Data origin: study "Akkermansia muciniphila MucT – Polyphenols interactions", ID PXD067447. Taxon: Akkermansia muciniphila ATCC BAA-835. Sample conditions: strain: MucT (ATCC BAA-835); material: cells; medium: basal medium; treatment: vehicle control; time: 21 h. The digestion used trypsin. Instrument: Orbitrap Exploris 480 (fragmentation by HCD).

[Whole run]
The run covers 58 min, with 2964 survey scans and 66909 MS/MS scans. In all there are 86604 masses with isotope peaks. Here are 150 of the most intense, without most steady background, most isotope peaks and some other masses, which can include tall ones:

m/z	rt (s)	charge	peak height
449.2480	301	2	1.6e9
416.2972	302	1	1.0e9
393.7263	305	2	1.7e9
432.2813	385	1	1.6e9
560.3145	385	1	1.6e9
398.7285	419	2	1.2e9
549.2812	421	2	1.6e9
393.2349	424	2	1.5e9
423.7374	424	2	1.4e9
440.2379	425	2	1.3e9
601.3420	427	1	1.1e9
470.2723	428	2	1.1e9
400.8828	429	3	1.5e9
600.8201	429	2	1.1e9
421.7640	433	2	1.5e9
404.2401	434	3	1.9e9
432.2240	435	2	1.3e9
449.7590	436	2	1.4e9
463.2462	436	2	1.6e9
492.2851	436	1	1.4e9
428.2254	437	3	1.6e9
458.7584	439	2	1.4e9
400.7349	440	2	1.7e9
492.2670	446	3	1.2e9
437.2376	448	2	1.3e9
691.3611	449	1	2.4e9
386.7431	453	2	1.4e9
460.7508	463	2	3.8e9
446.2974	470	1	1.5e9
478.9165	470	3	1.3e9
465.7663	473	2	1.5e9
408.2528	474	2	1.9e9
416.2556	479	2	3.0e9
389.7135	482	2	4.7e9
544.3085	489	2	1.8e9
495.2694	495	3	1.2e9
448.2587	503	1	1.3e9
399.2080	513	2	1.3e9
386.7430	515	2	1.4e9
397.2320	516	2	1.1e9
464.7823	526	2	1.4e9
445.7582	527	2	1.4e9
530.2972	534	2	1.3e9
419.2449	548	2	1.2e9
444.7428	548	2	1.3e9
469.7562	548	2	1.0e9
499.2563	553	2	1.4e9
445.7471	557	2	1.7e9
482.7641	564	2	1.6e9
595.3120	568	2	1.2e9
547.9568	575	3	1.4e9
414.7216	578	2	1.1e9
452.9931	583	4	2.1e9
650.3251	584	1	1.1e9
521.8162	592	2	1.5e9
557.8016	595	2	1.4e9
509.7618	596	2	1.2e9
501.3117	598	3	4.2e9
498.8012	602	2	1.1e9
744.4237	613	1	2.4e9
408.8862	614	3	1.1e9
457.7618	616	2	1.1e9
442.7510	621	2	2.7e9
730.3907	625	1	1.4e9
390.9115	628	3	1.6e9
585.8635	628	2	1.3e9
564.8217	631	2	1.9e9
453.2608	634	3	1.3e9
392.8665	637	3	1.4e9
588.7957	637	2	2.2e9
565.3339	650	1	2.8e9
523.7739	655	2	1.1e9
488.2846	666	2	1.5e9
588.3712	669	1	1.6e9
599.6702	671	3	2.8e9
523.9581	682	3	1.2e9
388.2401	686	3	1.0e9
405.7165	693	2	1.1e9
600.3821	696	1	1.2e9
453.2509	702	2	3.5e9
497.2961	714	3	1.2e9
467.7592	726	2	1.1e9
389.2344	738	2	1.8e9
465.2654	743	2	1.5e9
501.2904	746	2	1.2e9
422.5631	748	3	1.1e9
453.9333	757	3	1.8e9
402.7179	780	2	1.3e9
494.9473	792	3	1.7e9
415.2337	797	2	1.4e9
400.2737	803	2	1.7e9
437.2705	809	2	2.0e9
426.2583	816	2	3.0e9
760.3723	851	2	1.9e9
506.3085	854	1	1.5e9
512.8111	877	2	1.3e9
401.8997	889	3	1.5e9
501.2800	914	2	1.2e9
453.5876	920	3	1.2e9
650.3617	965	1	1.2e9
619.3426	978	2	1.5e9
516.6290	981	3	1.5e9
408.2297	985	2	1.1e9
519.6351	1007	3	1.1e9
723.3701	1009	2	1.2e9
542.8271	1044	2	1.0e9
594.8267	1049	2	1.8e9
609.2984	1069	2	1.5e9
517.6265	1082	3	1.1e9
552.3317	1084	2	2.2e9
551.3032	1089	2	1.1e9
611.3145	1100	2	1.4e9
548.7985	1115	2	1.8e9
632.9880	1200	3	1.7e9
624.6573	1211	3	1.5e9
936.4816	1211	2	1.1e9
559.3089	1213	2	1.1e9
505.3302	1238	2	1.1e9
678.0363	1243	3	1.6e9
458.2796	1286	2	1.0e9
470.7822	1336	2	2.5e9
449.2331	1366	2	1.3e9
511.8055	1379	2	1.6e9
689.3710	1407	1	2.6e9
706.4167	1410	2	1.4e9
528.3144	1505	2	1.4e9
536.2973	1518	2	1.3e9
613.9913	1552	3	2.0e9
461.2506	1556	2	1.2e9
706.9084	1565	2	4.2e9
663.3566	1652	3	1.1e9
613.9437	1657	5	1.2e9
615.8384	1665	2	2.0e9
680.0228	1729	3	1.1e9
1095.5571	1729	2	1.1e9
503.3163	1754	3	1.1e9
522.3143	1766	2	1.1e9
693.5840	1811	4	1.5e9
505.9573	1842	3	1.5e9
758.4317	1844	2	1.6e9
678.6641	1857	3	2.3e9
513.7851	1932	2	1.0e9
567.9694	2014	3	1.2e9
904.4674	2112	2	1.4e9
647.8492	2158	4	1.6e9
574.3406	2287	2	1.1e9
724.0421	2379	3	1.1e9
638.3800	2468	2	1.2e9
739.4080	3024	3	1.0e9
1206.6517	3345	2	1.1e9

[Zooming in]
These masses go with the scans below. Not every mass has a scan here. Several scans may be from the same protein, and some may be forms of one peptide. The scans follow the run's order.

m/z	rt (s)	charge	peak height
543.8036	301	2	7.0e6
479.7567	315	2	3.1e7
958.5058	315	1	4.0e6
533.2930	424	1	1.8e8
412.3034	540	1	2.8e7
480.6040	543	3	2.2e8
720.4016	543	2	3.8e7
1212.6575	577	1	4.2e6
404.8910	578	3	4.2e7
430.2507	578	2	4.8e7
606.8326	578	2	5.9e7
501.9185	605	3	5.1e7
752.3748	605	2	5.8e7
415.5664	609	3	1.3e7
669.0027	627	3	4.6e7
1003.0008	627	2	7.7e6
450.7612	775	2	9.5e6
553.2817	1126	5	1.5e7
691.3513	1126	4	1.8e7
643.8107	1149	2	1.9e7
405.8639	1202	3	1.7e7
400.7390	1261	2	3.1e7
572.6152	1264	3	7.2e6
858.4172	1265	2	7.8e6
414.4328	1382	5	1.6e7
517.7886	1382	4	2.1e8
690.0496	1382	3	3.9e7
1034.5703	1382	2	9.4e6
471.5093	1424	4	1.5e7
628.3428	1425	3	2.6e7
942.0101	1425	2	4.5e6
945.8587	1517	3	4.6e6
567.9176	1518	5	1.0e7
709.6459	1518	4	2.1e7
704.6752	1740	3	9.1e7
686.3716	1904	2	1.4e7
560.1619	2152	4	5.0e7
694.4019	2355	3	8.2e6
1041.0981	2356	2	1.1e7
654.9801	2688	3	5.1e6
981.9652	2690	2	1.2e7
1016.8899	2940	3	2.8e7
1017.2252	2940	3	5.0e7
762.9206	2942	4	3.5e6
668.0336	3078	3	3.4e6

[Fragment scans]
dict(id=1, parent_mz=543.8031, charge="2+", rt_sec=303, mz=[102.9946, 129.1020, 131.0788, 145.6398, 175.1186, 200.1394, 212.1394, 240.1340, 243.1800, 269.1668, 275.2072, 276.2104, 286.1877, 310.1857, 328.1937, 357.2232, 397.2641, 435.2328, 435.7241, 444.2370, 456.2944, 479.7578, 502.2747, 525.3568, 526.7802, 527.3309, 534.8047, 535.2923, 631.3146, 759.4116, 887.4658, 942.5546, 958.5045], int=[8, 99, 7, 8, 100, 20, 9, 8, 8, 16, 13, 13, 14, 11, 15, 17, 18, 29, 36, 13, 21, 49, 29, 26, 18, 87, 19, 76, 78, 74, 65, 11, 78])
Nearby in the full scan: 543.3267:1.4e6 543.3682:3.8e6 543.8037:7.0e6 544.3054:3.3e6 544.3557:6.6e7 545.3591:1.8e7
Marked peaks: 175.1186 is y1; 502.2747 is y4; 631.3146 is y5; 759.4116 is y6; 887.4658 is y7; 444.2370 is y7^2; 958.5045 is y8; 479.7578 is y8^2; 200.1394 is b2; 328.1937 is b3; 456.2944 is b4; 435.2328 is y7-H2O^2; 435.7241 is y7-NH3^2; 310.1857 is b3-H2O; 534.8047 is parent-H2O^2; 535.2923 is parent-NH3^2
Interpretation: KAQKEQQAR (99%)

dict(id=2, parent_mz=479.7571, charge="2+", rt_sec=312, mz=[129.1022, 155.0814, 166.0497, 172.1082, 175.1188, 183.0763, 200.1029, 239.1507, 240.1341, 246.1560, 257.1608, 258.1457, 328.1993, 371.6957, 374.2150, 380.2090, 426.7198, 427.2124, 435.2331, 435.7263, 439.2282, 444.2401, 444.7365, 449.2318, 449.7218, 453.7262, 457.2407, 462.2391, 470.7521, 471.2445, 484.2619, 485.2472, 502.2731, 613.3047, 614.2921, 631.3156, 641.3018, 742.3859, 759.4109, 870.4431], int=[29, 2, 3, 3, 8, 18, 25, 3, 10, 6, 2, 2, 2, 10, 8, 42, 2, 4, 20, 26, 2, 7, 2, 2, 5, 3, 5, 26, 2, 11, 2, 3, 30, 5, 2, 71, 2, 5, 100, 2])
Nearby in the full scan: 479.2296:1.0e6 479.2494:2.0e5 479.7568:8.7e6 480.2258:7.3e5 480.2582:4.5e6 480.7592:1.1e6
Against scan 1, the neutral mass is about 128.09 Da lighter. The peaks in common include that scan's y1, y4, y5, y6 and y7^2. Moved by the same mass: that scan's b3 to 200.1029 (b2 here), b4 to 328.1993 (b3 here).
Marked peaks: 175.1188 is y1; 246.1560 is y2; 374.2150 is y3; 502.2731 is y4; 631.3156 is y5; 759.4109 is y6; 380.2090 is y6^2; 444.2401 is y7^2; 200.1029 is b2; 328.1993 is b3; 457.2407 is b4; 484.2619 is y4-H2O; 485.2472 is y4-NH3; 613.3047 is y5-H2O; 614.2921 is y5-NH3; 742.3859 is y6-NH3; 371.6957 is y6-NH3^2; 870.4431 is y7-NH3; 435.2331 is y7-H2O^2; 435.7263 is y7-NH3^2; 183.0763 is b2-NH3; 439.2282 is b4-H2O; 172.1082 is a2; 470.7521 is parent-H2O^2; 471.2445 is parent-NH3^2; 240.1341 is internal-KE-H2O; 257.1608 is internal-QK; 258.1457 is internal-KE
Interpretation: AQKEQQAR (99%)

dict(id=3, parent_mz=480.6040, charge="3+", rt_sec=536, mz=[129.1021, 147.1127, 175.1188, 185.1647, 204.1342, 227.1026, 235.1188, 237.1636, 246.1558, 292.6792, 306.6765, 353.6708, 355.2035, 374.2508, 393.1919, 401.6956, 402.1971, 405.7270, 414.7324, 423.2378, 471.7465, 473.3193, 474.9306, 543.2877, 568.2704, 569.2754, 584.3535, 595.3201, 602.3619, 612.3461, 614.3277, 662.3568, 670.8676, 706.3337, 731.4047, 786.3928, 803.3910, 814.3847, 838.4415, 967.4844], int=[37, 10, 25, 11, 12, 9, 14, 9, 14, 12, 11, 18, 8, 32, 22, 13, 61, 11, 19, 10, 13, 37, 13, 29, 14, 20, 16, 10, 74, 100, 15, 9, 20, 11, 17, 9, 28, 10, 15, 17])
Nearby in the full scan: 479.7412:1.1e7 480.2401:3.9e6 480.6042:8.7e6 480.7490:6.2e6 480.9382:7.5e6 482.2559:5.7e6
Marked peaks: 175.1188 is y1; 246.1558 is y2; 374.2508 is y3; 473.3193 is y4; 237.1636 is y4^2; 602.3619 is y5; 731.4047 is y6; 414.7324 is y7^2; 614.3277 is y10^2; 670.8676 is y11^2; 612.3461 is b5; 306.6765 is b5^2; 355.2035 is b6^2; 838.4415 is b7; 967.4844 is b8; 584.3535 is y5-H2O; 292.6792 is y5-H2O^2; 405.7270 is y7-H2O^2; 662.3568 is y11-NH3^2; 595.3201 is b5-NH3; 185.1647 is a2; 474.9306 is parent-NH3^3; 227.1026 is internal-PE
Interpretation: VIRENPEEVKAR (99%)

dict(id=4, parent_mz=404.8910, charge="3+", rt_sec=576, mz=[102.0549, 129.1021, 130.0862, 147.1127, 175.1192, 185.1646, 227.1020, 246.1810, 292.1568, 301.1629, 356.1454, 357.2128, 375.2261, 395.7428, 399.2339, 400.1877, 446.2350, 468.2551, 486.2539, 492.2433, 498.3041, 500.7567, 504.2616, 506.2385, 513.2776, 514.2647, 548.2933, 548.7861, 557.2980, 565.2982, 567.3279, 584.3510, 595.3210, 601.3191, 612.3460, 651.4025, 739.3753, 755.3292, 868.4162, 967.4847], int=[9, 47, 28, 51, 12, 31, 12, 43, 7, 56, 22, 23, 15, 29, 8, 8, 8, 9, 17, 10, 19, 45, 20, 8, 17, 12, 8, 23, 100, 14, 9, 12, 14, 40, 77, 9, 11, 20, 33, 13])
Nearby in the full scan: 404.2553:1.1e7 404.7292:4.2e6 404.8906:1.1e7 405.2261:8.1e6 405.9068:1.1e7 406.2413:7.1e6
Against scan 3, this peptide measures about 227.14 Da lighter. Recurring here: scan 3's b5 and b8. Shifted by that mass, divided by the ion's charge: scan 3's y3 to 147.1127 (y1 here), y4 to 246.1810 (y2 here), y5 to 375.2261 (y3 here), y6 to 504.2616 (y4 here), y7^2 to 301.1629 (y5^2 here).
Marked peaks: 147.1127 is y1; 246.1810 is y2; 375.2261 is y3; 504.2616 is y4; 601.3191 is y5; 301.1629 is y5^2; 500.7567 is y8^2; 557.2980 is y9^2; 498.3041 is b4; 612.3460 is b5; 967.4847 is b8; 129.1021 is y1-H2O; 130.0862 is y1-NH3; 357.2128 is y3-H2O; 486.2539 is y4-H2O; 292.1568 is y5-H2O^2; 492.2433 is y8-NH3^2; 548.2933 is y9-H2O^2; 548.7861 is y9-NH3^2; 595.3210 is b5-NH3; 185.1646 is a2; 584.3510 is a5; 227.1020 is internal-PE; 356.1454 is internal-PEE; 399.2339 is internal-IRE; 513.2776 is internal-IREN; 102.0549 is imm E
Interpretation: VIRENPEEVK (99%)

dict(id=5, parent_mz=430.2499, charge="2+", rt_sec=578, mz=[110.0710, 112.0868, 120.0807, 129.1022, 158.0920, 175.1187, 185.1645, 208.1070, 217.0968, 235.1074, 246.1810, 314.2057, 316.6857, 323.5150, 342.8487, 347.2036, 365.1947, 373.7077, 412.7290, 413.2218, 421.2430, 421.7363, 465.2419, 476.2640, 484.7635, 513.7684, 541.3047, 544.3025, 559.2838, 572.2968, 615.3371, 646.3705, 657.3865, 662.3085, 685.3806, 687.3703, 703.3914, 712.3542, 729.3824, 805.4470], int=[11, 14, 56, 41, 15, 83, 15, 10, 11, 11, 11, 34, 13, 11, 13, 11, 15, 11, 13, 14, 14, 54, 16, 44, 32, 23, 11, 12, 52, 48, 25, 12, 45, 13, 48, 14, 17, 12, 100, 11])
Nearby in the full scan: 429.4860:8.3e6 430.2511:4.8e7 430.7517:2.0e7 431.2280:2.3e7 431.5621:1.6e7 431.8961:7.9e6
Marked peaks: 175.1187 is y1; 476.2640 is y4; 316.6857 is y5^2; 373.7077 is y6^2; 572.2968 is b5; 685.3806 is b6; 158.0920 is y1-NH3; 615.3371 is y5-NH3; 729.3824 is y6-NH3; 365.1947 is y6-NH3^2; 544.3025 is a5; 657.3865 is a6; 421.2430 is parent-H2O^2; 421.7363 is parent-NH3^2; 112.0868 is imm R-NH3
Interpretation: INRGMIR (95%)

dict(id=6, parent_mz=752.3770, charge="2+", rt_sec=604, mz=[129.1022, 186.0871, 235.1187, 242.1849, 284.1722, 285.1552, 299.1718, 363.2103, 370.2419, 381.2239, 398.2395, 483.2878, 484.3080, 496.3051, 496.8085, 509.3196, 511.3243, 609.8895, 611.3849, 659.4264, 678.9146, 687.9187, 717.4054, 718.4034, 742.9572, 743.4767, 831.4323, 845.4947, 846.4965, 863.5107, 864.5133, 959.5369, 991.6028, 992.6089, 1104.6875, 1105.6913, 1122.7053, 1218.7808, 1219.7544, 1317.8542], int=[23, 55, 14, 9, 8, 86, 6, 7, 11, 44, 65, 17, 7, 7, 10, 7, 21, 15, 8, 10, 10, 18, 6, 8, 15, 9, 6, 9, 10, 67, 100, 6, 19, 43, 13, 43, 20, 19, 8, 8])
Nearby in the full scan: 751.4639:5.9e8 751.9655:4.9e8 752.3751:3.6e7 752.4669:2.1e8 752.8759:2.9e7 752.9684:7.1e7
Marked peaks: 831.4323 is y7; 959.5369 is y8; 186.0871 is b2
Interpretation: NAETEKQALQSER (90%)
Likely interfering peptide: GQVIIKPGTVKPHK/2 at m/z 751.46, with 284.1722 is y2; 285.1552 is b3; 381.2239 is y3; 398.2395 is b4; 509.3196 is y4; 511.3243 is b5; 863.5107 is y8; 991.6028 is y9; 1104.6875 is y10

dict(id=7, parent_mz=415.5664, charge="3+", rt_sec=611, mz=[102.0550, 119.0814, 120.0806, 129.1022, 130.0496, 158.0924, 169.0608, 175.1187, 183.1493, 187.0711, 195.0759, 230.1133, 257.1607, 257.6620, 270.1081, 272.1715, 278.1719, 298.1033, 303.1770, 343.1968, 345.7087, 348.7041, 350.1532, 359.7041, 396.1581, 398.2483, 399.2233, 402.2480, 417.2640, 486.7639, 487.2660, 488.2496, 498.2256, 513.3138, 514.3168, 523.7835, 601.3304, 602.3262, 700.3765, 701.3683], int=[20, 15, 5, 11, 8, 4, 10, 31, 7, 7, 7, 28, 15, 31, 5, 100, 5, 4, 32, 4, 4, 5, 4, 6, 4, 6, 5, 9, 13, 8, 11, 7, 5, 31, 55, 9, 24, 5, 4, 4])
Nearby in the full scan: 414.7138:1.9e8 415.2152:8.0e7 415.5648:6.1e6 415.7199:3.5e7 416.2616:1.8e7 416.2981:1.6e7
Marked peaks: 175.1187 is y1; 272.1715 is y2; 488.2496 is b5; 601.3304 is b6; 158.0924 is y1-NH3; 102.0550 is imm E; 120.0806 is imm F
Interpretation: AAPFTLRSEPR (40%) / something unlisted (60%)

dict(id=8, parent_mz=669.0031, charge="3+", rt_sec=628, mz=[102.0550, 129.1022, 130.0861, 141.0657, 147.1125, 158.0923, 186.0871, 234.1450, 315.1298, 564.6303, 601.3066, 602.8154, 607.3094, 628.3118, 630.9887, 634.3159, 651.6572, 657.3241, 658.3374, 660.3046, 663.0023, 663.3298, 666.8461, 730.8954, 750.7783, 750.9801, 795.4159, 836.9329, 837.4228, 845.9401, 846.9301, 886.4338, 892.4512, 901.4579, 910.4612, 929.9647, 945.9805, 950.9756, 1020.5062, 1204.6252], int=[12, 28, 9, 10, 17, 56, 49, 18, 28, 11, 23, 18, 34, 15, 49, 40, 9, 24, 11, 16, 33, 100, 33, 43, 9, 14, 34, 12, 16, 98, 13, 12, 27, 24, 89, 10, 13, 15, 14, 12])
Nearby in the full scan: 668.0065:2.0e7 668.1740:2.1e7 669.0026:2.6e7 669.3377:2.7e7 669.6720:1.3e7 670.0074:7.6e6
Marked peaks: 147.1125 is y1; 234.1450 is y2; 892.4512 is y8; 1020.5062 is y9; 1204.6252 is y11; 602.8154 is y11^2; 666.8461 is y12^2; 730.8954 is y13^2; 795.4159 is y14^2; 845.9401 is y15^2; 910.4612 is y16^2; 607.3094 is y16^3; 945.9805 is y17^2; 630.9887 is y17^3; 186.0871 is b2; 315.1298 is b3; 886.4338 is b16^2; 129.1022 is y1-H2O; 130.0861 is y1-NH3; 658.3374 is y12-NH3^2; 836.9329 is y15-H2O^2; 837.4228 is y15-NH3^2; 901.4579 is y16-H2O^2; 158.0923 is a2; 663.0023 is parent-H2O^3; 663.3298 is parent-NH3^3; 102.0550 is imm E
Interpretation: NAETEKQALQSERNATSK (99%)

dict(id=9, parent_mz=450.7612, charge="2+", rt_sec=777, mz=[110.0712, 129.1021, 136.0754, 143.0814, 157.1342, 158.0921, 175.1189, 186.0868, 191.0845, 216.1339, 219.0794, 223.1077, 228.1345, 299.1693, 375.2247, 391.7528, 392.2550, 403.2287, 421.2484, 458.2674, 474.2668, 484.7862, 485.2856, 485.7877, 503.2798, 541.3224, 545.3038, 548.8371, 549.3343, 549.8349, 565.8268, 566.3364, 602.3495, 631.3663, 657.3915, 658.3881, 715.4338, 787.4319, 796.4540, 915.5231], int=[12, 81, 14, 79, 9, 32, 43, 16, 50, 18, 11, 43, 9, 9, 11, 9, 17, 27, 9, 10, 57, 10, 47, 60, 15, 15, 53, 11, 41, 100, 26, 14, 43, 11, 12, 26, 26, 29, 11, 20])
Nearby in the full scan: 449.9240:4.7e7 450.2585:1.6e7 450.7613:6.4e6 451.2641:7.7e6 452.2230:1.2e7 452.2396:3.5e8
Marked peaks: 375.2247 is y3; 503.2798 is y4; 602.3495 is y5; 715.4338 is y6; 186.0868 is b2; 299.1693 is b3; 129.1021 is y1-H2O; 158.0921 is a2
Interpretation: NAIVQVEK (90%)
Likely interfering peptide: SMSKKELAALDR/3 at m/z 450.25, with 175.1189 is y1; 219.0794 is b2; 403.2287 is y3; 474.2668 is y4; 545.3038 is y5; 658.3881 is y6; 787.4319 is y7; 915.5231 is y8

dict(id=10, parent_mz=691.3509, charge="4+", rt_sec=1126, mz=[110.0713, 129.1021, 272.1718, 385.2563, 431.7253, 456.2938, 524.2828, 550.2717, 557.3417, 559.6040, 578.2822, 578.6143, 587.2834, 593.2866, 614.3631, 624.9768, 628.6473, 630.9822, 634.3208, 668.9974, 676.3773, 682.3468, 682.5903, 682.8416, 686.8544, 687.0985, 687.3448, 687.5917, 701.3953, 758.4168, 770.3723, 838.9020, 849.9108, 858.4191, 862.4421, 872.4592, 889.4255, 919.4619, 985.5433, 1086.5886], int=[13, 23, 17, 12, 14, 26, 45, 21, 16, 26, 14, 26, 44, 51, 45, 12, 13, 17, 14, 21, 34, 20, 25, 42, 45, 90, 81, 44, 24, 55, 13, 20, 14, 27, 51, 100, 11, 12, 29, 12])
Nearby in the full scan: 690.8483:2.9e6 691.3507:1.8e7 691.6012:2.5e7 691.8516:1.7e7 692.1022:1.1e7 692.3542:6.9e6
Marked peaks: 272.1718 is y2; 385.2563 is y3; 456.2938 is y4; 557.3417 is y5; 614.3631 is y6; 701.3953 is y7; 758.4168 is y8; 872.4592 is y9; 985.5433 is y10; 1086.5886 is y11; 858.4191 is y16^2; 634.3208 is y18^3; 676.3773 is b5; 862.4421 is b7; 431.7253 is b7^2; 919.4619 is b8; 524.2828 is b9^2; 770.3723 is b13^2; 838.9020 is b14^2; 559.6040 is b14^3; 889.4255 is b15^2; 593.2866 is b15^3; 630.9822 is b16^3; 668.9974 is b17^3; 849.9108 is y16-NH3^2; 686.8544 is parent-H2O^4; 687.0985 is parent-NH3^4; 110.0713 is imm H; 687.3448 is parent-NH3^4 M+1; 687.5917 is parent-NH3^4 M+2
Interpretation: LRYKDADGKNQFCHTLNGSGTALPR (99%)

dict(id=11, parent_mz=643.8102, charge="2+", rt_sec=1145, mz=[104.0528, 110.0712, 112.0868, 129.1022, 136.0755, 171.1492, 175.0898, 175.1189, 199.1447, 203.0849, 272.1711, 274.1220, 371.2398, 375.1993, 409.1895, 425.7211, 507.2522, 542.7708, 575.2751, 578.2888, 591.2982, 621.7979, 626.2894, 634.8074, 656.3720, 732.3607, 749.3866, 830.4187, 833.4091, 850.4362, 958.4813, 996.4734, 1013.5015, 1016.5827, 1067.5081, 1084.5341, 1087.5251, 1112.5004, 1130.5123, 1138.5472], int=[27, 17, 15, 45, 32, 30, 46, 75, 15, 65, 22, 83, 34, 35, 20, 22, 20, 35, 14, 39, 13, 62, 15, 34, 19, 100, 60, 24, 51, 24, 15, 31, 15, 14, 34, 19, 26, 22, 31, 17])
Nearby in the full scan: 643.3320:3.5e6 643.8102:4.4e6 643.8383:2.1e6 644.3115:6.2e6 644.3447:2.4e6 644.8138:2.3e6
Marked peaks: 175.1189 is y1; 749.3866 is y5; 375.1993 is y5^2; 850.4362 is y6; 425.7211 is y6^2; 1013.5015 is y7; 507.2522 is y7^2; 1084.5341 is y8; 542.7708 is y8^2; 578.2888 is y9^2; 203.0849 is b2; 274.1220 is b3; 1112.5004 is b9; 732.3607 is y5-NH3; 833.4091 is y6-NH3; 996.4734 is y7-NH3; 1067.5081 is y8-NH3; 1138.5472 is y9-NH3; 175.0898 is a2; 634.8074 is parent-H2O^2; 575.2751 is internal-PC[+71.0371]FR; 104.0528 is imm M; 112.0868 is imm R-NH3; 136.0755 is imm Y
Interpretation: MAAYTPC[+71.0371]FRR (70%) / something unlisted (30%)

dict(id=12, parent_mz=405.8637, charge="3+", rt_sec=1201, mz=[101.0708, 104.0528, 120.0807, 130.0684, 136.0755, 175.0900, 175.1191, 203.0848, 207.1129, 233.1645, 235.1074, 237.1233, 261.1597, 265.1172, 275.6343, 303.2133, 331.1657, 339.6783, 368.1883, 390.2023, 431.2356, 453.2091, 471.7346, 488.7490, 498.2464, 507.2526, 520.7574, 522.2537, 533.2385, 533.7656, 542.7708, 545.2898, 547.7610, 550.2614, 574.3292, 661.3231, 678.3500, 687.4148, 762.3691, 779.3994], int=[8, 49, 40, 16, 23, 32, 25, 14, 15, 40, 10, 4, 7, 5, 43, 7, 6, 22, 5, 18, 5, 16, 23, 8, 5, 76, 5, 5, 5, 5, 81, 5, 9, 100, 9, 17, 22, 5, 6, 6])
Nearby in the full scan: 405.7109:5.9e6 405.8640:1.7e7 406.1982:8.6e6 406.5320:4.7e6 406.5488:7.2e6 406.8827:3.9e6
Marked peaks: 175.1191 is y1; 678.3500 is y5; 339.6783 is y5^2; 779.3994 is y6; 390.2023 is y6^2; 471.7346 is y7^2; 507.2526 is y8^2; 542.7708 is y9^2; 203.0848 is b2; 661.3231 is y5-NH3; 331.1657 is y5-NH3^2; 762.3691 is y6-NH3; 498.2464 is y8-H2O^2; 533.7656 is y9-H2O^2; 175.0900 is a2; 207.1129 is internal-AY-CO; 235.1074 is internal-AY; 237.1233 is internal-YT-CO; 265.1172 is internal-YT; 104.0528 is imm M; 120.0807 is imm F; 136.0755 is imm Y
Interpretation: MAAYTPCFRR (99%)

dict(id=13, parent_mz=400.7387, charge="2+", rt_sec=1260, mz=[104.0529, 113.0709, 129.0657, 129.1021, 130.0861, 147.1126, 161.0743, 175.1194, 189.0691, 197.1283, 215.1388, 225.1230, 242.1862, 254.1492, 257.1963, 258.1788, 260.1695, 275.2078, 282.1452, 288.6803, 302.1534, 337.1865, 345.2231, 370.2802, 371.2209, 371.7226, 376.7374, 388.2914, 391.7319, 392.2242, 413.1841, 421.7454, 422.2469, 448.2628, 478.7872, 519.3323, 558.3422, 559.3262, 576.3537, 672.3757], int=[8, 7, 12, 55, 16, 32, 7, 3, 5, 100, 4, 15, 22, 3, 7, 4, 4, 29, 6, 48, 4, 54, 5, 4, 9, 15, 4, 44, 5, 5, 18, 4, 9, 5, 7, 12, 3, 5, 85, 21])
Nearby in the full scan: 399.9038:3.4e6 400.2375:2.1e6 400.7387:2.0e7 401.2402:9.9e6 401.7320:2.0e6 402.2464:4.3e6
Marked peaks: 147.1126 is y1; 275.2078 is y2; 388.2914 is y3; 519.3323 is y4; 260.1695 is y4^2; 576.3537 is y5; 288.6803 is y5^2; 345.2231 is y6^2; 225.1230 is b2; 282.1452 is b3; 413.1841 is b4; 129.1021 is y1-H2O; 130.0861 is y1-NH3; 257.1963 is y2-H2O; 258.1788 is y2-NH3; 370.2802 is y3-H2O; 559.3262 is y5-NH3; 197.1283 is a2; 254.1492 is a3; 391.7319 is parent-H2O^2; 392.2242 is parent-NH3^2; 161.0743 is internal-GM-CO; 189.0691 is internal-GM; 242.1862 is internal-LK; 302.1534 is internal-IGM; 104.0529 is imm M
Interpretation: [-17.0265]-QIGMLKK (99%)

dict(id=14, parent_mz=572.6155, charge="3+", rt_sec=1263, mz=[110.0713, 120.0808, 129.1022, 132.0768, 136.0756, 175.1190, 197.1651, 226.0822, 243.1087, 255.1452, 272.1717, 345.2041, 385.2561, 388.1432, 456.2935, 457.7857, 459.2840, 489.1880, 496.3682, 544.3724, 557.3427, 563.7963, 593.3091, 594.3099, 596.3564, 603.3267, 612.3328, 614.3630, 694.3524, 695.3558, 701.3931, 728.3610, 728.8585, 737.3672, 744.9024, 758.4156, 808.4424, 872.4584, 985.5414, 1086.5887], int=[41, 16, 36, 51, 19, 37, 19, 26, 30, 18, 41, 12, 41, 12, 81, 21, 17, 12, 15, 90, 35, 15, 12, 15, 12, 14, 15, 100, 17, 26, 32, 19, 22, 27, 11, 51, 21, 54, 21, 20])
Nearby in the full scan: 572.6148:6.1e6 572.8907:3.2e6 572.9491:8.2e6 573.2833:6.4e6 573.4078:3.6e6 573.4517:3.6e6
Against scan 10, the neutral mass is about 1046.55 Da lighter. Shared peaks include scan 10's y4, y5, y6, y7, y8, y9, y10 and y11.
Marked peaks: 175.1190 is y1; 272.1717 is y2; 385.2561 is y3; 456.2935 is y4; 557.3427 is y5; 614.3630 is y6; 701.3931 is y7; 758.4156 is y8; 872.4584 is y9; 985.5414 is y10; 1086.5887 is y11; 612.3328 is y12^2; 737.3672 is y14^2; 243.1087 is b2; 255.1452 is y2-NH3; 596.3564 is y6-H2O; 603.3267 is y12-H2O^2; 728.3610 is y14-H2O^2; 728.8585 is y14-NH3^2; 226.0822 is b2-NH3; 388.1432 is internal-FCH; 489.1880 is internal-FCHT; 110.0713 is imm H; 120.0808 is imm F
Interpretation: NQFCHTLNGSGTALPR (99%)

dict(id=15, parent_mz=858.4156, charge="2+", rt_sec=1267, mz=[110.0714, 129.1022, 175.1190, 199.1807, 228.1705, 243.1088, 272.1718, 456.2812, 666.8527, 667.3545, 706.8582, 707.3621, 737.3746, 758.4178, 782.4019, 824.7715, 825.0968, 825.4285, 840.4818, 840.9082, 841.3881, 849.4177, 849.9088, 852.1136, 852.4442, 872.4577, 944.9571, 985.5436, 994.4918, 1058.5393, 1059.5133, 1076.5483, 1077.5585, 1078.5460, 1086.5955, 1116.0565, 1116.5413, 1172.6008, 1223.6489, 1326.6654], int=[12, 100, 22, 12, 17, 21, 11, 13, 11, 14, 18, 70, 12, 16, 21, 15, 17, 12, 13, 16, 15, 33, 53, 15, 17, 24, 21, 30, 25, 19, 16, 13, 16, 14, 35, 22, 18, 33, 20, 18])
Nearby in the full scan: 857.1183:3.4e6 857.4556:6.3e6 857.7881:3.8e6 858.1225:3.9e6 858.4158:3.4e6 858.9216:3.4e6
The same neutral mass as scan 14, at another charge and at about the same time. The peaks in common include scan 14's b2, y1, y2, y8, y9, y10, y11 and y14^2.
Marked peaks: 175.1190 is y1; 272.1718 is y2; 758.4178 is y8; 872.4577 is y9; 985.5436 is y10; 1086.5955 is y11; 1223.6489 is y12; 1326.6654 is y13; 737.3746 is y14^2; 243.1088 is b2; 849.4177 is parent-H2O^2; 849.9088 is parent-NH3^2; 110.0714 is imm H
Interpretation: NQFCHTLNGSGTALPR (99%)

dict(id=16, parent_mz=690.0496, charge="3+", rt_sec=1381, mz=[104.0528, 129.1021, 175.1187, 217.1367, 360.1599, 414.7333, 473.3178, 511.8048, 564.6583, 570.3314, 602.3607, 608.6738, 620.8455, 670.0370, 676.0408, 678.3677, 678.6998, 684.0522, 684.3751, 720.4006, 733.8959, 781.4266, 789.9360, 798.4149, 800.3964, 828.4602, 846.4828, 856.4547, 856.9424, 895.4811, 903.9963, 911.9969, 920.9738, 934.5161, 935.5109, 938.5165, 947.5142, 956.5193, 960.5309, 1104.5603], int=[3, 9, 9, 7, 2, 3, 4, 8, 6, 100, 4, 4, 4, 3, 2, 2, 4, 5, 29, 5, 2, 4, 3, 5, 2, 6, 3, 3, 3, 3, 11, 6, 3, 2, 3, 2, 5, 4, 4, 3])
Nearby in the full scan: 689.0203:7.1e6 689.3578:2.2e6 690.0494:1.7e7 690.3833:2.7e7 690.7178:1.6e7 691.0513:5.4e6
Against scan 3, this peptide measures about 628.34 Da heavier. The peaks in common include scan 3's y1, y4, y5 and y7^2. Shifted by that mass, divided by the ion's charge: scan 3's b5^2 to 620.8455 (b10^2 here).
Marked peaks: 175.1187 is y1; 473.3178 is y4; 602.3607 is y5; 828.4602 is y7; 414.7333 is y7^2; 720.4006 is y12^2; 570.3314 is y14^3; 608.6738 is y15^3; 360.1599 is b3; 620.8455 is b10^2; 733.8959 is b12^2; 798.4149 is b13^2; 911.9969 is b15^2; 947.5142 is b16^2; 789.9360 is y13-NH3^2; 846.4828 is y14-NH3^2; 903.9963 is y15-NH3^2; 960.5309 is y16-NH3^2; 938.5165 is b16-H2O^2; 217.1367 is a2; 684.0522 is parent-H2O^3; 684.3751 is parent-NH3^3; 104.0528 is imm M
Interpretation: MLDIRVIRENPEEVKAR (90%)

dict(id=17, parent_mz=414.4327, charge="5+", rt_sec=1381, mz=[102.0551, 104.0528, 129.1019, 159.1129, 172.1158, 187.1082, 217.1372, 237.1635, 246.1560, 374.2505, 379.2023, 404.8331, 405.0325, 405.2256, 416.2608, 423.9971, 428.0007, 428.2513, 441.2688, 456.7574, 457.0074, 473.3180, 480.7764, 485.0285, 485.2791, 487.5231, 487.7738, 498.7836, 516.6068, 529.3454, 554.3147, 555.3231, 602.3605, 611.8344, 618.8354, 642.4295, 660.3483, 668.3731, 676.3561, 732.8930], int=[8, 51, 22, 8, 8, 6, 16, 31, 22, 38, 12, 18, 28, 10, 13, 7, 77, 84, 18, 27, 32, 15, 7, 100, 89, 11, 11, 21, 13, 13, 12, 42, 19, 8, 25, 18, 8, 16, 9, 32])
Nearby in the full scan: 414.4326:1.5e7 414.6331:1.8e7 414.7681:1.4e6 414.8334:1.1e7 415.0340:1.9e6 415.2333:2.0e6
Against scan 3, this peptide measures about 628.34 Da heavier. Recurring here: that scan's y2, y3, y4, y4^2 and y5.
Marked peaks: 246.1560 is y2; 374.2505 is y3; 473.3180 is y4; 237.1635 is y4^2; 602.3605 is y5; 611.8344 is b10-H2O^2; 217.1372 is a2; 102.0551 is imm E; 104.0528 is imm M
Interpretation: MLDIRVIRENPEEVKAR (90%)

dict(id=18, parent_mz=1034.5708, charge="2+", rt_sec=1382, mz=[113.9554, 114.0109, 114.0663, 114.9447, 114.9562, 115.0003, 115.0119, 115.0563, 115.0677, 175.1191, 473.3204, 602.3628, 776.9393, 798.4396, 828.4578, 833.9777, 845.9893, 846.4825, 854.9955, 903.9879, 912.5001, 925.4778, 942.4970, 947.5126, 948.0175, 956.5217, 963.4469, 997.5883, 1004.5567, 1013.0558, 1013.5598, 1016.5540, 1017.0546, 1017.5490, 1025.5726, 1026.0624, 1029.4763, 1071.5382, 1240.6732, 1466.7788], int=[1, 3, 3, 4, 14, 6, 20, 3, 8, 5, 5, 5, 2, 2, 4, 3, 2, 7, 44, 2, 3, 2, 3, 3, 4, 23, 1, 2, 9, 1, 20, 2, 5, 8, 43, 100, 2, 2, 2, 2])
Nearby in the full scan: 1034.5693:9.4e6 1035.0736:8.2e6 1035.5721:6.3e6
Same neutral mass as scan 16, at another charge and at about the same time. Shared peaks include scan 16's b16^2, y1, y4, y5 and y7.
Marked peaks: 175.1191 is y1; 473.3204 is y4; 602.3628 is y5; 828.4578 is y7; 942.4970 is y8; 1071.5382 is y9; 798.4396 is y13^2; 854.9955 is y14^2; 912.5001 is y15^2; 997.5883 is b8; 1240.6732 is b10; 1466.7788 is b12; 947.5126 is b16^2; 925.4778 is y8-NH3; 845.9893 is y14-H2O^2; 846.4825 is y14-NH3^2; 903.9879 is y15-NH3^2; 1025.5726 is parent-H2O^2; 1026.0624 is parent-NH3^2; 948.0175 is b16^2 M+1
Interpretation: MLDIRVIRENPEEVKAR (99%)

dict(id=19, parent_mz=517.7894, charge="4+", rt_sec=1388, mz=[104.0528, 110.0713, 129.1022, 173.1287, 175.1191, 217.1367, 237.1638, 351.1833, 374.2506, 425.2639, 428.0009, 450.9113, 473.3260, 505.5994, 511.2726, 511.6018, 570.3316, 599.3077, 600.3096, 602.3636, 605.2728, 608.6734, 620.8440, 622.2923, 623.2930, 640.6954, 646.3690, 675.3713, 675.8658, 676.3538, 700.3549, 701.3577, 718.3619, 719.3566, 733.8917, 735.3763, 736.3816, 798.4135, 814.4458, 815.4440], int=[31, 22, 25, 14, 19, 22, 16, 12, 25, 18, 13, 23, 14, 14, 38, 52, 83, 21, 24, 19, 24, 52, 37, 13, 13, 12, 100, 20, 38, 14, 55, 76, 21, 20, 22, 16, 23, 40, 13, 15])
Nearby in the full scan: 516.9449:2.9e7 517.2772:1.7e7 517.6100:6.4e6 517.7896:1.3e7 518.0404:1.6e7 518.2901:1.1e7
The same neutral mass as scan 17, at another charge and at about the same time. Recurring here: that scan's y3, y4^2 and y5.
Marked peaks: 175.1191 is y1; 374.2506 is y3; 237.1638 is y4^2; 602.3636 is y5; 570.3316 is y14^3; 428.0009 is y14^4; 608.6734 is y15^3; 646.3690 is y16^3; 620.8440 is b10^2; 733.8917 is b12^2; 798.4135 is b13^2; 217.1367 is a2; 104.0528 is imm M
Interpretation: MLDIRVIRENPEEVKAR (99%)

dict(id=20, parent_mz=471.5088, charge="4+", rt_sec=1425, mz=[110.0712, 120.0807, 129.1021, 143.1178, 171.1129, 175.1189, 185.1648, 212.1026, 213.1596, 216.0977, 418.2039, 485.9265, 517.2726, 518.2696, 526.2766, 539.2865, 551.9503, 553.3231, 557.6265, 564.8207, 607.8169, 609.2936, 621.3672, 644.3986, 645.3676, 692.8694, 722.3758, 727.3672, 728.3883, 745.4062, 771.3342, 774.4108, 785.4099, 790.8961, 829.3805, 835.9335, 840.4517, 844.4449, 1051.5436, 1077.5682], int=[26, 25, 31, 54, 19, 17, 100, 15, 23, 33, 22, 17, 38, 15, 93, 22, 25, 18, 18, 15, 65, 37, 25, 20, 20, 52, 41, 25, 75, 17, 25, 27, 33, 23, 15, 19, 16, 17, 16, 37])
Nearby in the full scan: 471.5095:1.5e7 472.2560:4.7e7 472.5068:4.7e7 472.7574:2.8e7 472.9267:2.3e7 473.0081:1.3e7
Marked peaks: 175.1189 is y1; 418.2039 is y3; 517.2726 is y4; 645.3676 is y5; 774.4108 is y6; 1077.5682 is y9; 539.2865 is y9^2; 607.8169 is y10^2; 692.8694 is y12^2; 728.3883 is y13^2; 485.9265 is y13^3; 785.4099 is y14^2; 835.9335 is y15^2; 557.6265 is y15^3; 213.1596 is b2; 185.1648 is a2; 143.1178 is internal-GL-CO; 171.1129 is internal-GL; 216.0977 is internal-TN; 110.0712 is imm H; 120.0807 is imm F
Interpretation: VITNAGLHGFVEKVNER (99%)

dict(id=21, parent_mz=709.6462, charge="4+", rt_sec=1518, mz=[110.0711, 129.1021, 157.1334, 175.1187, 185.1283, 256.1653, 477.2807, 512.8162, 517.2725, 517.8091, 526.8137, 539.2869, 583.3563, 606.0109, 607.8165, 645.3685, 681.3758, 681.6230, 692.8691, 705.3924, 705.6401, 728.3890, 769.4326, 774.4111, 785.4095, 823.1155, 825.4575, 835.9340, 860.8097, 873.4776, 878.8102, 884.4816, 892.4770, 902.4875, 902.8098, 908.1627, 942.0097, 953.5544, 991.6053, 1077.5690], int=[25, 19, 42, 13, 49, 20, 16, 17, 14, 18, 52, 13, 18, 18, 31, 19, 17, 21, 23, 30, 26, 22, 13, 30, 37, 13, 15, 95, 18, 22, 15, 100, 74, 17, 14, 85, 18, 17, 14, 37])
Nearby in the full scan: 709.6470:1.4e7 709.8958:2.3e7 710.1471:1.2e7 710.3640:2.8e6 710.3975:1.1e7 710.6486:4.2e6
Relative to scan 20, this peptide measures about 952.55 Da heavier. Recurring here: scan 20's y6, y9, y9^2, y10^2, y12^2, y13^2, y14^2 and y15^2.
Marked peaks: 175.1187 is y1; 517.2725 is y4; 645.3685 is y5; 774.4111 is y6; 873.4776 is y7; 1077.5690 is y9; 539.2869 is y9^2; 607.8165 is y10^2; 692.8691 is y12^2; 728.3890 is y13^2; 785.4095 is y14^2; 835.9340 is y15^2; 892.4770 is y16^2; 942.0097 is y17^2; 823.1155 is y22^3; 860.8097 is y23^3; 884.4816 is y24^3; 908.1627 is y25^3; 681.3758 is y25^4; 185.1283 is b2; 256.1653 is b3; 825.4575 is b8; 953.5544 is b9; 477.2807 is b9^2; 526.8137 is b10^2; 583.3563 is b11^2; 606.0109 is b18^3; 517.8091 is b10-H2O^2; 157.1334 is a2; 705.3924 is parent-NH3^4; 110.0711 is imm H; 681.6230 is y25^4 M+1; 705.6401 is parent-NH3^4 M+1
Interpretation: IAALQRGDKVITNAGLHGFVEKVNER (99%)

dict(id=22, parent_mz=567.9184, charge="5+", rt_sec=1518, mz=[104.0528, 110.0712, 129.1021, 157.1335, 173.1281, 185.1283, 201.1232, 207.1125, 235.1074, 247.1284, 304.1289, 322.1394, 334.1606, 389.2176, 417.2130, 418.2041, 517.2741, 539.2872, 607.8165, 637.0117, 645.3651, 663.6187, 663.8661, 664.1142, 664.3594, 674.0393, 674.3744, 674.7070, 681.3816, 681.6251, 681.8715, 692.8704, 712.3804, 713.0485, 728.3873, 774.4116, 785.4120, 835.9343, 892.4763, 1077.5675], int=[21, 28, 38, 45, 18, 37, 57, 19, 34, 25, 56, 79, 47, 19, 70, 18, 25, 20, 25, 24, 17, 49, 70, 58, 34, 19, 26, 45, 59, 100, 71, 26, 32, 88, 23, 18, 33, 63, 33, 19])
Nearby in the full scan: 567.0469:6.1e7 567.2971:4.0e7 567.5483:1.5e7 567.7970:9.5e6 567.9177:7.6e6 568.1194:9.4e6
Same neutral mass as scan 21, at another charge and at about the same time. The peaks in common include scan 21's y9, y9^2, y10^2, y12^2, y13^2, y14^2, y15^2 and y16^2.
Marked peaks: 418.2041 is y3; 517.2741 is y4; 645.3651 is y5; 774.4116 is y6; 1077.5675 is y9; 539.2872 is y9^2; 607.8165 is y10^2; 664.3594 is y11^2; 692.8704 is y12^2; 728.3873 is y13^2; 785.4120 is y14^2; 835.9343 is y15^2; 892.4763 is y16^2; 185.1283 is b2; 157.1335 is a2; 110.0712 is imm H
Interpretation: IAALQRGDKVITNAGLHGFVEKVNER (99%)

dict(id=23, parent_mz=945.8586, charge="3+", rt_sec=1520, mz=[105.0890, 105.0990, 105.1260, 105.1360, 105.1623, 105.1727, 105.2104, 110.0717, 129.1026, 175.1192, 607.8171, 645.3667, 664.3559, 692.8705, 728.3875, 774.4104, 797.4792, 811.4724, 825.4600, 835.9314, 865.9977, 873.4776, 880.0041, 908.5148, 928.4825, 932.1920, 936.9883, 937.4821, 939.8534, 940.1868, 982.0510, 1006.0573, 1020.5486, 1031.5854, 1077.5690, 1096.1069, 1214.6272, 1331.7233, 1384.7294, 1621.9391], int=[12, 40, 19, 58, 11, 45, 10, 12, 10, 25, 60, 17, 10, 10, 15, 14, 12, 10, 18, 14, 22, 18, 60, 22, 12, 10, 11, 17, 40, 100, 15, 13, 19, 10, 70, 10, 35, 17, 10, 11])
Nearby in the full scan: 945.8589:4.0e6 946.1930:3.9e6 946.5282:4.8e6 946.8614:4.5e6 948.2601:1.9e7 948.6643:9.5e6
The same neutral mass as scan 22, in a different charge state and at about the same time. Recurring here: that scan's y5, y6, y9, y10^2, y11^2, y12^2, y13^2 and y15^2.
Marked peaks: 175.1192 is y1; 645.3667 is y5; 774.4104 is y6; 873.4776 is y7; 1020.5486 is y8; 1077.5690 is y9; 1214.6272 is y10; 607.8171 is y10^2; 664.3559 is y11^2; 1384.7294 is y12; 692.8705 is y12^2; 728.3875 is y13^2; 835.9314 is y15^2; 1006.0573 is y18^2; 825.4600 is b8; 1621.9391 is b16; 811.4724 is b16^2; 880.0041 is b17^2; 908.5148 is b18^2; 982.0510 is b19^2; 1031.5854 is b20^2; 1096.1069 is b21^2; 939.8534 is parent-H2O^3; 940.1868 is parent-NH3^3; 110.0717 is imm H
Interpretation: IAALQRGDKVITNAGLHGFVEKVNER (90%)

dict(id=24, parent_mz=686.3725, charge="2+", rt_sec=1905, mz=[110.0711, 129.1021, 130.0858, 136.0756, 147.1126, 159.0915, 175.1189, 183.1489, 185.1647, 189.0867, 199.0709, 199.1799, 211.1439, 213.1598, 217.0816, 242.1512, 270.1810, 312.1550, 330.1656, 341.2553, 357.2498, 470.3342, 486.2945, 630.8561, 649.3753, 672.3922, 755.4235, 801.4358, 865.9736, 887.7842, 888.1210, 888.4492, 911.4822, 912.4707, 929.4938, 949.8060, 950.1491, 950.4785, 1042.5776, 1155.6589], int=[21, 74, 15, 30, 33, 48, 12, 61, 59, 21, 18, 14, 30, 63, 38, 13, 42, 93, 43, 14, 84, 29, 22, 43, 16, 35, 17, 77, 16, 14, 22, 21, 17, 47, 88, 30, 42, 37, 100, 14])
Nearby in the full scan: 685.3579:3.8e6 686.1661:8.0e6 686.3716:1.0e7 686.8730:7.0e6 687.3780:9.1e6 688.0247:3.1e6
Marked peaks: 147.1126 is y1; 357.2498 is y3; 470.3342 is y4; 672.3922 is y6; 801.4358 is y7; 929.4938 is y8; 1042.5776 is y9; 1155.6589 is y10; 217.0816 is b2; 330.1656 is b3; 129.1021 is y1-H2O; 130.0858 is y1-NH3; 911.4822 is y8-H2O; 912.4707 is y8-NH3; 199.0709 is b2-H2O; 312.1550 is b3-H2O; 189.0867 is a2; 183.1489 is internal-LP-CO; 211.1439 is internal-LP; 242.1512 is internal-LQ
Interpretation: DTILQESDLPIK (99%)

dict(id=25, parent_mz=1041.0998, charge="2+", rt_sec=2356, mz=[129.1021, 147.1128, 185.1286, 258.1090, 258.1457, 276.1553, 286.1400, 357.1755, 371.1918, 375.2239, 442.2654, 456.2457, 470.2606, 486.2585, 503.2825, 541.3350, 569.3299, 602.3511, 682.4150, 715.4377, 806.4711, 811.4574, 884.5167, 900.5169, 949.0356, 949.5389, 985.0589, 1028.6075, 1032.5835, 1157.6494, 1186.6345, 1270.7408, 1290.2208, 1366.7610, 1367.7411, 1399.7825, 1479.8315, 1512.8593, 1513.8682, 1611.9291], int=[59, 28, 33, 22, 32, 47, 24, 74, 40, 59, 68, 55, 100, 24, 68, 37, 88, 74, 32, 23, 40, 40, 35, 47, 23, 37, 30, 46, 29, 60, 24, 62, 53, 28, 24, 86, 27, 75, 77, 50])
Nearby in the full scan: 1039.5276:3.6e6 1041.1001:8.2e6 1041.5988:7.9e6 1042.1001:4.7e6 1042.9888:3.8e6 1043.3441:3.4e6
Compared with scan 9, the neutral mass is about 1180.68 Da heavier. Shared peaks include that scan's y3, y4, y5 and y6. Moved by the same mass: that scan's b2 to 1366.7610 (b13 here), b3 to 1479.8315 (b14 here).
Marked peaks: 147.1128 is y1; 276.1553 is y2; 375.2239 is y3; 503.2825 is y4; 602.3511 is y5; 715.4377 is y6; 900.5169 is y8; 1028.6075 is y9; 1157.6494 is y10; 1270.7408 is y11; 1399.7825 is y12; 1512.8593 is y13; 1611.9291 is y14; 806.4711 is y14^2; 884.5167 is y16^2; 949.0356 is y17^2; 185.1286 is b2; 371.1918 is b4; 470.2606 is b5; 569.3299 is b6; 682.4150 is b7; 811.4574 is b8; 1366.7610 is b13; 1479.8315 is b14; 129.1021 is y1-H2O; 258.1457 is y2-H2O; 486.2585 is y4-NH3; 442.2654 is a5; 541.3350 is a6; 1032.5835 is parent-NH3^2; 258.1090 is internal-AEG; 286.1400 is internal-EGV; 357.1755 is internal-QVE; 456.2457 is internal-VQVE; 949.5389 is y17^2 M+1; 1513.8682 is y13 M+1
Interpretation: IAEGVVIELEKNAIVQVEK (99%)

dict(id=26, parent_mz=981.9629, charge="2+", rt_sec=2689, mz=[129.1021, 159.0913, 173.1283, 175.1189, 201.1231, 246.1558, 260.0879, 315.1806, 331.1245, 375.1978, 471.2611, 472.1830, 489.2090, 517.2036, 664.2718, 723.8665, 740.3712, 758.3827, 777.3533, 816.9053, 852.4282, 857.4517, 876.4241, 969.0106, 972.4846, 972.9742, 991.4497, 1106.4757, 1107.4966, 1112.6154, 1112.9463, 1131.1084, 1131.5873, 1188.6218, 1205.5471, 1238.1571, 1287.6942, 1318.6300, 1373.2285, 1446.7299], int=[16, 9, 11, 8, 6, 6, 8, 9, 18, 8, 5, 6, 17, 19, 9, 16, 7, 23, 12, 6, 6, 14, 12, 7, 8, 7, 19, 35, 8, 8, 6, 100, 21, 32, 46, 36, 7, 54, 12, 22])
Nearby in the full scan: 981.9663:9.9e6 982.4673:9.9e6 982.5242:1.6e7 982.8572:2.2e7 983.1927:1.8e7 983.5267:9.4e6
Marked peaks: 175.1189 is y1; 246.1558 is y2; 375.1978 is y3; 664.2718 is y6; 777.3533 is y7; 876.4241 is y8; 991.4497 is y9; 1106.4757 is y10; 1205.5471 is y11; 1318.6300 is y12; 1446.7299 is y13; 723.8665 is y13^2; 816.9053 is y14^2; 852.4282 is y15^2; 260.0879 is b3; 331.1245 is b4; 517.2036 is b5; 758.3827 is b7; 857.4517 is b8; 972.4846 is b9; 740.3712 is b7-H2O; 489.2090 is a5; 315.1806 is internal-WK; 159.0913 is imm W
Interpretation: SGDAWKLVDDVLACDEAR (99%)

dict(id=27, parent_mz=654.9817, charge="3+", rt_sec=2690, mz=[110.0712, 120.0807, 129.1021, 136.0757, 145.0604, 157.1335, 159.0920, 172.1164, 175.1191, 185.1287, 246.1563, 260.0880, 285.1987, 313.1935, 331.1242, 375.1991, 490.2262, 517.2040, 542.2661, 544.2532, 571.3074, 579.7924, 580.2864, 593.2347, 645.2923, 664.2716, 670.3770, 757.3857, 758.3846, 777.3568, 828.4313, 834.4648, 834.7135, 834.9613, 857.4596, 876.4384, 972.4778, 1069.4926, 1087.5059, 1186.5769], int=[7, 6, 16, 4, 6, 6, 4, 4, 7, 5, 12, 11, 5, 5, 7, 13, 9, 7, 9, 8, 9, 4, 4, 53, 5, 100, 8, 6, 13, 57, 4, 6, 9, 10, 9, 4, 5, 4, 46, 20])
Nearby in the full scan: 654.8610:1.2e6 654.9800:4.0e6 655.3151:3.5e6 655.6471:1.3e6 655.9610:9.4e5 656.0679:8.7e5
Same neutral mass as scan 26, in a different charge state and at about the same time. Recurring here: scan 26's b7, b8, b9, y1, y2, y3, y6 and y7.
Marked peaks: 175.1191 is y1; 246.1563 is y2; 375.1991 is y3; 490.2262 is y4; 593.2347 is y5; 664.2716 is y6; 777.3568 is y7; 145.0604 is b2; 260.0880 is b3; 331.1242 is b4; 517.2040 is b5; 758.3846 is b7; 857.4596 is b8; 972.4778 is b9; 1087.5059 is b10; 544.2532 is b10^2; 1186.5769 is b11; 1069.4926 is b10-H2O; 157.1335 is internal-LA-CO; 185.1287 is internal-LA; 159.0920 is imm W
Interpretation: SGDAWKLVDDVLACDEAR (99%)

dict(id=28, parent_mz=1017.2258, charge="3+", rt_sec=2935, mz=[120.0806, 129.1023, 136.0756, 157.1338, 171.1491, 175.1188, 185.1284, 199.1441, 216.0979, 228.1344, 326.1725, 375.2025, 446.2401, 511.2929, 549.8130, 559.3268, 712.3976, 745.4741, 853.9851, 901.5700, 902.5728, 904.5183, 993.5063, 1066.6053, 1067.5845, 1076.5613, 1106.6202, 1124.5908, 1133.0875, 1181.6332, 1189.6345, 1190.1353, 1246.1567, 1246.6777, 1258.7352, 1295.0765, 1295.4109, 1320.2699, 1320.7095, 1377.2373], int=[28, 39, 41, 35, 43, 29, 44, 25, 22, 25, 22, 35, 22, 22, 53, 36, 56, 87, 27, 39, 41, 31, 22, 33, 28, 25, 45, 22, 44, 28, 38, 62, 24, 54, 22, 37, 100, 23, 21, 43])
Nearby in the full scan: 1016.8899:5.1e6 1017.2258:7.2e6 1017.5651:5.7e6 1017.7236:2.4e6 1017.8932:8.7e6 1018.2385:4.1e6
Marked peaks: 175.1188 is y1; 745.4741 is y6; 901.5700 is y8; 1133.0875 is y20^2; 1189.6345 is y21^2; 1246.1567 is y22^2; 185.1284 is b2; 559.3268 is b5; 157.1338 is a2; 375.2025 is internal-INF; 120.0806 is imm F; 136.0756 is imm Y; 902.5728 is y8 M+1; 1190.1353 is y21^2 M+1
Interpretation: ALINFLLNTQTVEN[+0.9840]GYQEVGVPFVVKR (35%) / ALINFLLNTQTVENGYQ[+0.9840]EVGVPFVVKR (35%) / ALINFLLN[+0.9840]TQTVENGYQEVGVPFVVKR (10%) / ALINFLLNTQ[+0.9840]TVENGYQEVGVPFVVKR (5%) / something unlisted (15%)
Positional isomers that this scan does not fully resolve.

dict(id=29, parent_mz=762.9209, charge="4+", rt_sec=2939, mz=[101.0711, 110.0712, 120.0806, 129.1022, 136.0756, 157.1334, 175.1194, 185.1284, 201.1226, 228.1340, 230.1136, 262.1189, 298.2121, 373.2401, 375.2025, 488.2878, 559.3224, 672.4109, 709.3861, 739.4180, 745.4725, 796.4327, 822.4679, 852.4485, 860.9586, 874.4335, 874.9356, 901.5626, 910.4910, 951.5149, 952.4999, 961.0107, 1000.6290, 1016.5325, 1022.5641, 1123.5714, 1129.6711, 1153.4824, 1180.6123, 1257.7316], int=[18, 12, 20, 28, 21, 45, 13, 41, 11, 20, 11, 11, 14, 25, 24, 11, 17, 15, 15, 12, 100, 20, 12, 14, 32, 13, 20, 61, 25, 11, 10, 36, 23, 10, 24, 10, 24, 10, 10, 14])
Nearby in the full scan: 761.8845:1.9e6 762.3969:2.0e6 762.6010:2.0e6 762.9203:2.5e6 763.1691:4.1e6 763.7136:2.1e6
Marked peaks: 175.1194 is y1; 745.4725 is y6; 373.2401 is y6^2; 901.5626 is y8; 1000.6290 is y9; 1129.6711 is y10; 1257.7316 is y11; 739.4180 is y13^2; 796.4327 is y14^2; 860.9586 is y15^2; 910.4910 is y16^2; 961.0107 is y17^2; 185.1284 is b2; 298.2121 is b3; 559.3224 is b5; 672.4109 is b6; 852.4485 is y15-NH3^2; 952.4999 is y17-NH3^2; 1016.5325 is y18-NH3^2; 1123.5714 is y20-H2O^2; 1180.6123 is y21-NH3^2; 157.1334 is a2; 201.1226 is internal-TV; 228.1340 is internal-IN; 230.1136 is internal-TQ; 262.1189 is internal-NF; 375.2025 is internal-INF; 488.2878 is internal-LINF; 101.0711 is imm Q; 120.0806 is imm F; 136.0756 is imm Y
Interpretation: ALINFLLNTQTVENGYQEVGVPFVVKR (99%)

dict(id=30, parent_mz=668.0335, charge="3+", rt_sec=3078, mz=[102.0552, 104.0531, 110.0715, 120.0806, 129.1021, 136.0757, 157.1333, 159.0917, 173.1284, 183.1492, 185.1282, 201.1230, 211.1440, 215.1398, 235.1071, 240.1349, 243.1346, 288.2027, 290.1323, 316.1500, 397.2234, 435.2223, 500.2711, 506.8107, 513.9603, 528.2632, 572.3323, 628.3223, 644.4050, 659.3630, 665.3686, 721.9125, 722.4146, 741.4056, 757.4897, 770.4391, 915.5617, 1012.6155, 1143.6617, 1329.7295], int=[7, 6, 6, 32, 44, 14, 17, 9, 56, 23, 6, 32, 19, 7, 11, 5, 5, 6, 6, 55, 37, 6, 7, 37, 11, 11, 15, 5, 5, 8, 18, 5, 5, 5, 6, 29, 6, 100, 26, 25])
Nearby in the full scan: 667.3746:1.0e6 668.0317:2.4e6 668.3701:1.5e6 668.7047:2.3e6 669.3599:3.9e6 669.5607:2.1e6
Marked peaks: 288.2027 is y2; 644.4050 is y5; 757.4897 is y6; 915.5617 is y8; 1012.6155 is y9; 506.8107 is y9^2; 1143.6617 is y10; 572.3323 is y10^2; 1329.7295 is y11; 665.3686 is y11^2; 721.9125 is y12^2; 770.4391 is y13^2; 201.1230 is b2; 316.1500 is b3; 173.1284 is a2; 157.1333 is internal-AL-CO; 183.1492 is internal-PI-CO; 185.1282 is internal-AL; 211.1440 is internal-PI; 215.1398 is internal-EL-CO; 243.1346 is internal-EL; 397.2234 is internal-PIW; 528.2632 is internal-PIWM; 102.0552 is imm E; 104.0531 is imm M; 120.0806 is imm F; 159.0917 is imm W; 722.4146 is y12^2 M+1
Interpretation: SLDFPIWMPSALVKELR (99%)

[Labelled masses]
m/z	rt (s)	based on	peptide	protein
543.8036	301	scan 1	KAQKEQQAR	Sec translocon accessory complex subunit YajC (B2UMR1)
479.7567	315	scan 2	AQKEQQAR	Sec translocon accessory complex subunit YajC (B2UMR1)
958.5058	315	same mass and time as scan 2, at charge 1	AQKEQQAR	Sec translocon accessory complex subunit YajC (B2UMR1)
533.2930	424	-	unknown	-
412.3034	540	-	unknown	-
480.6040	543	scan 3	VIRENPEEVKAR	serS
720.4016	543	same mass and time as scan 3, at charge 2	VIRENPEEVKAR	serS
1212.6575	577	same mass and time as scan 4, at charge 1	VIRENPEEVK	serS
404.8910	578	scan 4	VIRENPEEVK	serS
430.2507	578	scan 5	INRGMIR	serS
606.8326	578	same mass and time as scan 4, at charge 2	VIRENPEEVK	serS
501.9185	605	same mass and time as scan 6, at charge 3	NAETEKQALQSER	serS
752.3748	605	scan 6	NAETEKQALQSER	serS
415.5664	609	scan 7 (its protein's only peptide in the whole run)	AAPFTLRSEPR (only a guess)	Autotransporter domain-containing protein (A0AAP8NJZ5), if the peptide is right (rests on one peptide)
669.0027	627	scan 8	NAETEKQALQSERNATSK	serS
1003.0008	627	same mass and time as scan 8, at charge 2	NAETEKQALQSERNATSK	serS
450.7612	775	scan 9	NAIVQVEK	Sec translocon accessory complex subunit YajC (B2UMR1)
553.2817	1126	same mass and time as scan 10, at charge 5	LRYKDADGKNQFCHTLNGSGTALPR	serS
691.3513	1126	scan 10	LRYKDADGKNQFCHTLNGSGTALPR	serS
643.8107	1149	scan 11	MAAYTPC[+71.0371]FRR (uncertain)	serS, if the peptide is right
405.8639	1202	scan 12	MAAYTPCFRR	serS
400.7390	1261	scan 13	[-17.0265]-QIGMLKK	serS
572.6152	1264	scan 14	NQFCHTLNGSGTALPR	serS
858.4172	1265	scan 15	NQFCHTLNGSGTALPR	serS
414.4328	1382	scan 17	MLDIRVIRENPEEVKAR	serS
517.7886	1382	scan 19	MLDIRVIRENPEEVKAR	serS
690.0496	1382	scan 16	MLDIRVIRENPEEVKAR	serS
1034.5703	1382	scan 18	MLDIRVIRENPEEVKAR	serS
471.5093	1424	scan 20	VITNAGLHGFVEKVNER	Sec translocon accessory complex subunit YajC (B2UMR1)
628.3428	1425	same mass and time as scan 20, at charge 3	VITNAGLHGFVEKVNER	Sec translocon accessory complex subunit YajC (B2UMR1)
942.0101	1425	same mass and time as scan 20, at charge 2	VITNAGLHGFVEKVNER	Sec translocon accessory complex subunit YajC (B2UMR1)
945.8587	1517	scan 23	IAALQRGDKVITNAGLHGFVEKVNER	Sec translocon accessory complex subunit YajC (B2UMR1)
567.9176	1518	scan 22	IAALQRGDKVITNAGLHGFVEKVNER	Sec translocon accessory complex subunit YajC (B2UMR1)
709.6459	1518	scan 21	IAALQRGDKVITNAGLHGFVEKVNER	Sec translocon accessory complex subunit YajC (B2UMR1)
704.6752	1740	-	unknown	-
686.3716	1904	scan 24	DTILQESDLPIK	serS
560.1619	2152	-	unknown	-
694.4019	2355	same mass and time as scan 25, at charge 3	IAEGVVIELEKNAIVQVEK	Sec translocon accessory complex subunit YajC (B2UMR1)
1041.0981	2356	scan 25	IAEGVVIELEKNAIVQVEK	Sec translocon accessory complex subunit YajC (B2UMR1)
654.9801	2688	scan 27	SGDAWKLVDDVLACDEAR	serS
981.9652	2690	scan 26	SGDAWKLVDDVLACDEAR	serS
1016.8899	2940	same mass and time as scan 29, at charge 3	ALINFLLNTQTVENGYQEVGVPFVVKR	serS
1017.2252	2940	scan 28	ALINFLLNTQTVEN[+0.9840]GYQEVGVPFVVKR (site uncertain)	serS
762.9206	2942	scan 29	ALINFLLNTQTVENGYQEVGVPFVVKR	serS
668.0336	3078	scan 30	SLDFPIWMPSALVKELR	ABC transporter permease (B2URA7)

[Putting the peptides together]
- Scans 1, 2, 9, 20, 21, 22, 23 and 25: 6 peptides of Sec translocon accessory complex subunit YajC (Amuc_0275, B2UMR1). These scans cover residues 52-86 and 92-110 of its 110 residues.
- Scans 3, 4, 5, 6, 8, 10, 12, 13, 14, 15, 16, 17, 18, 19, 24, 26, 27, 28 and 29: 13 peptides of Serine--tRNA ligase (serS, B2UPP6). These scans cover residues 1-17, 22-39, 41-65, 176-202, 242-263, 271-277 and 366-390 of its 426 residues. Scan 11 may belong here too.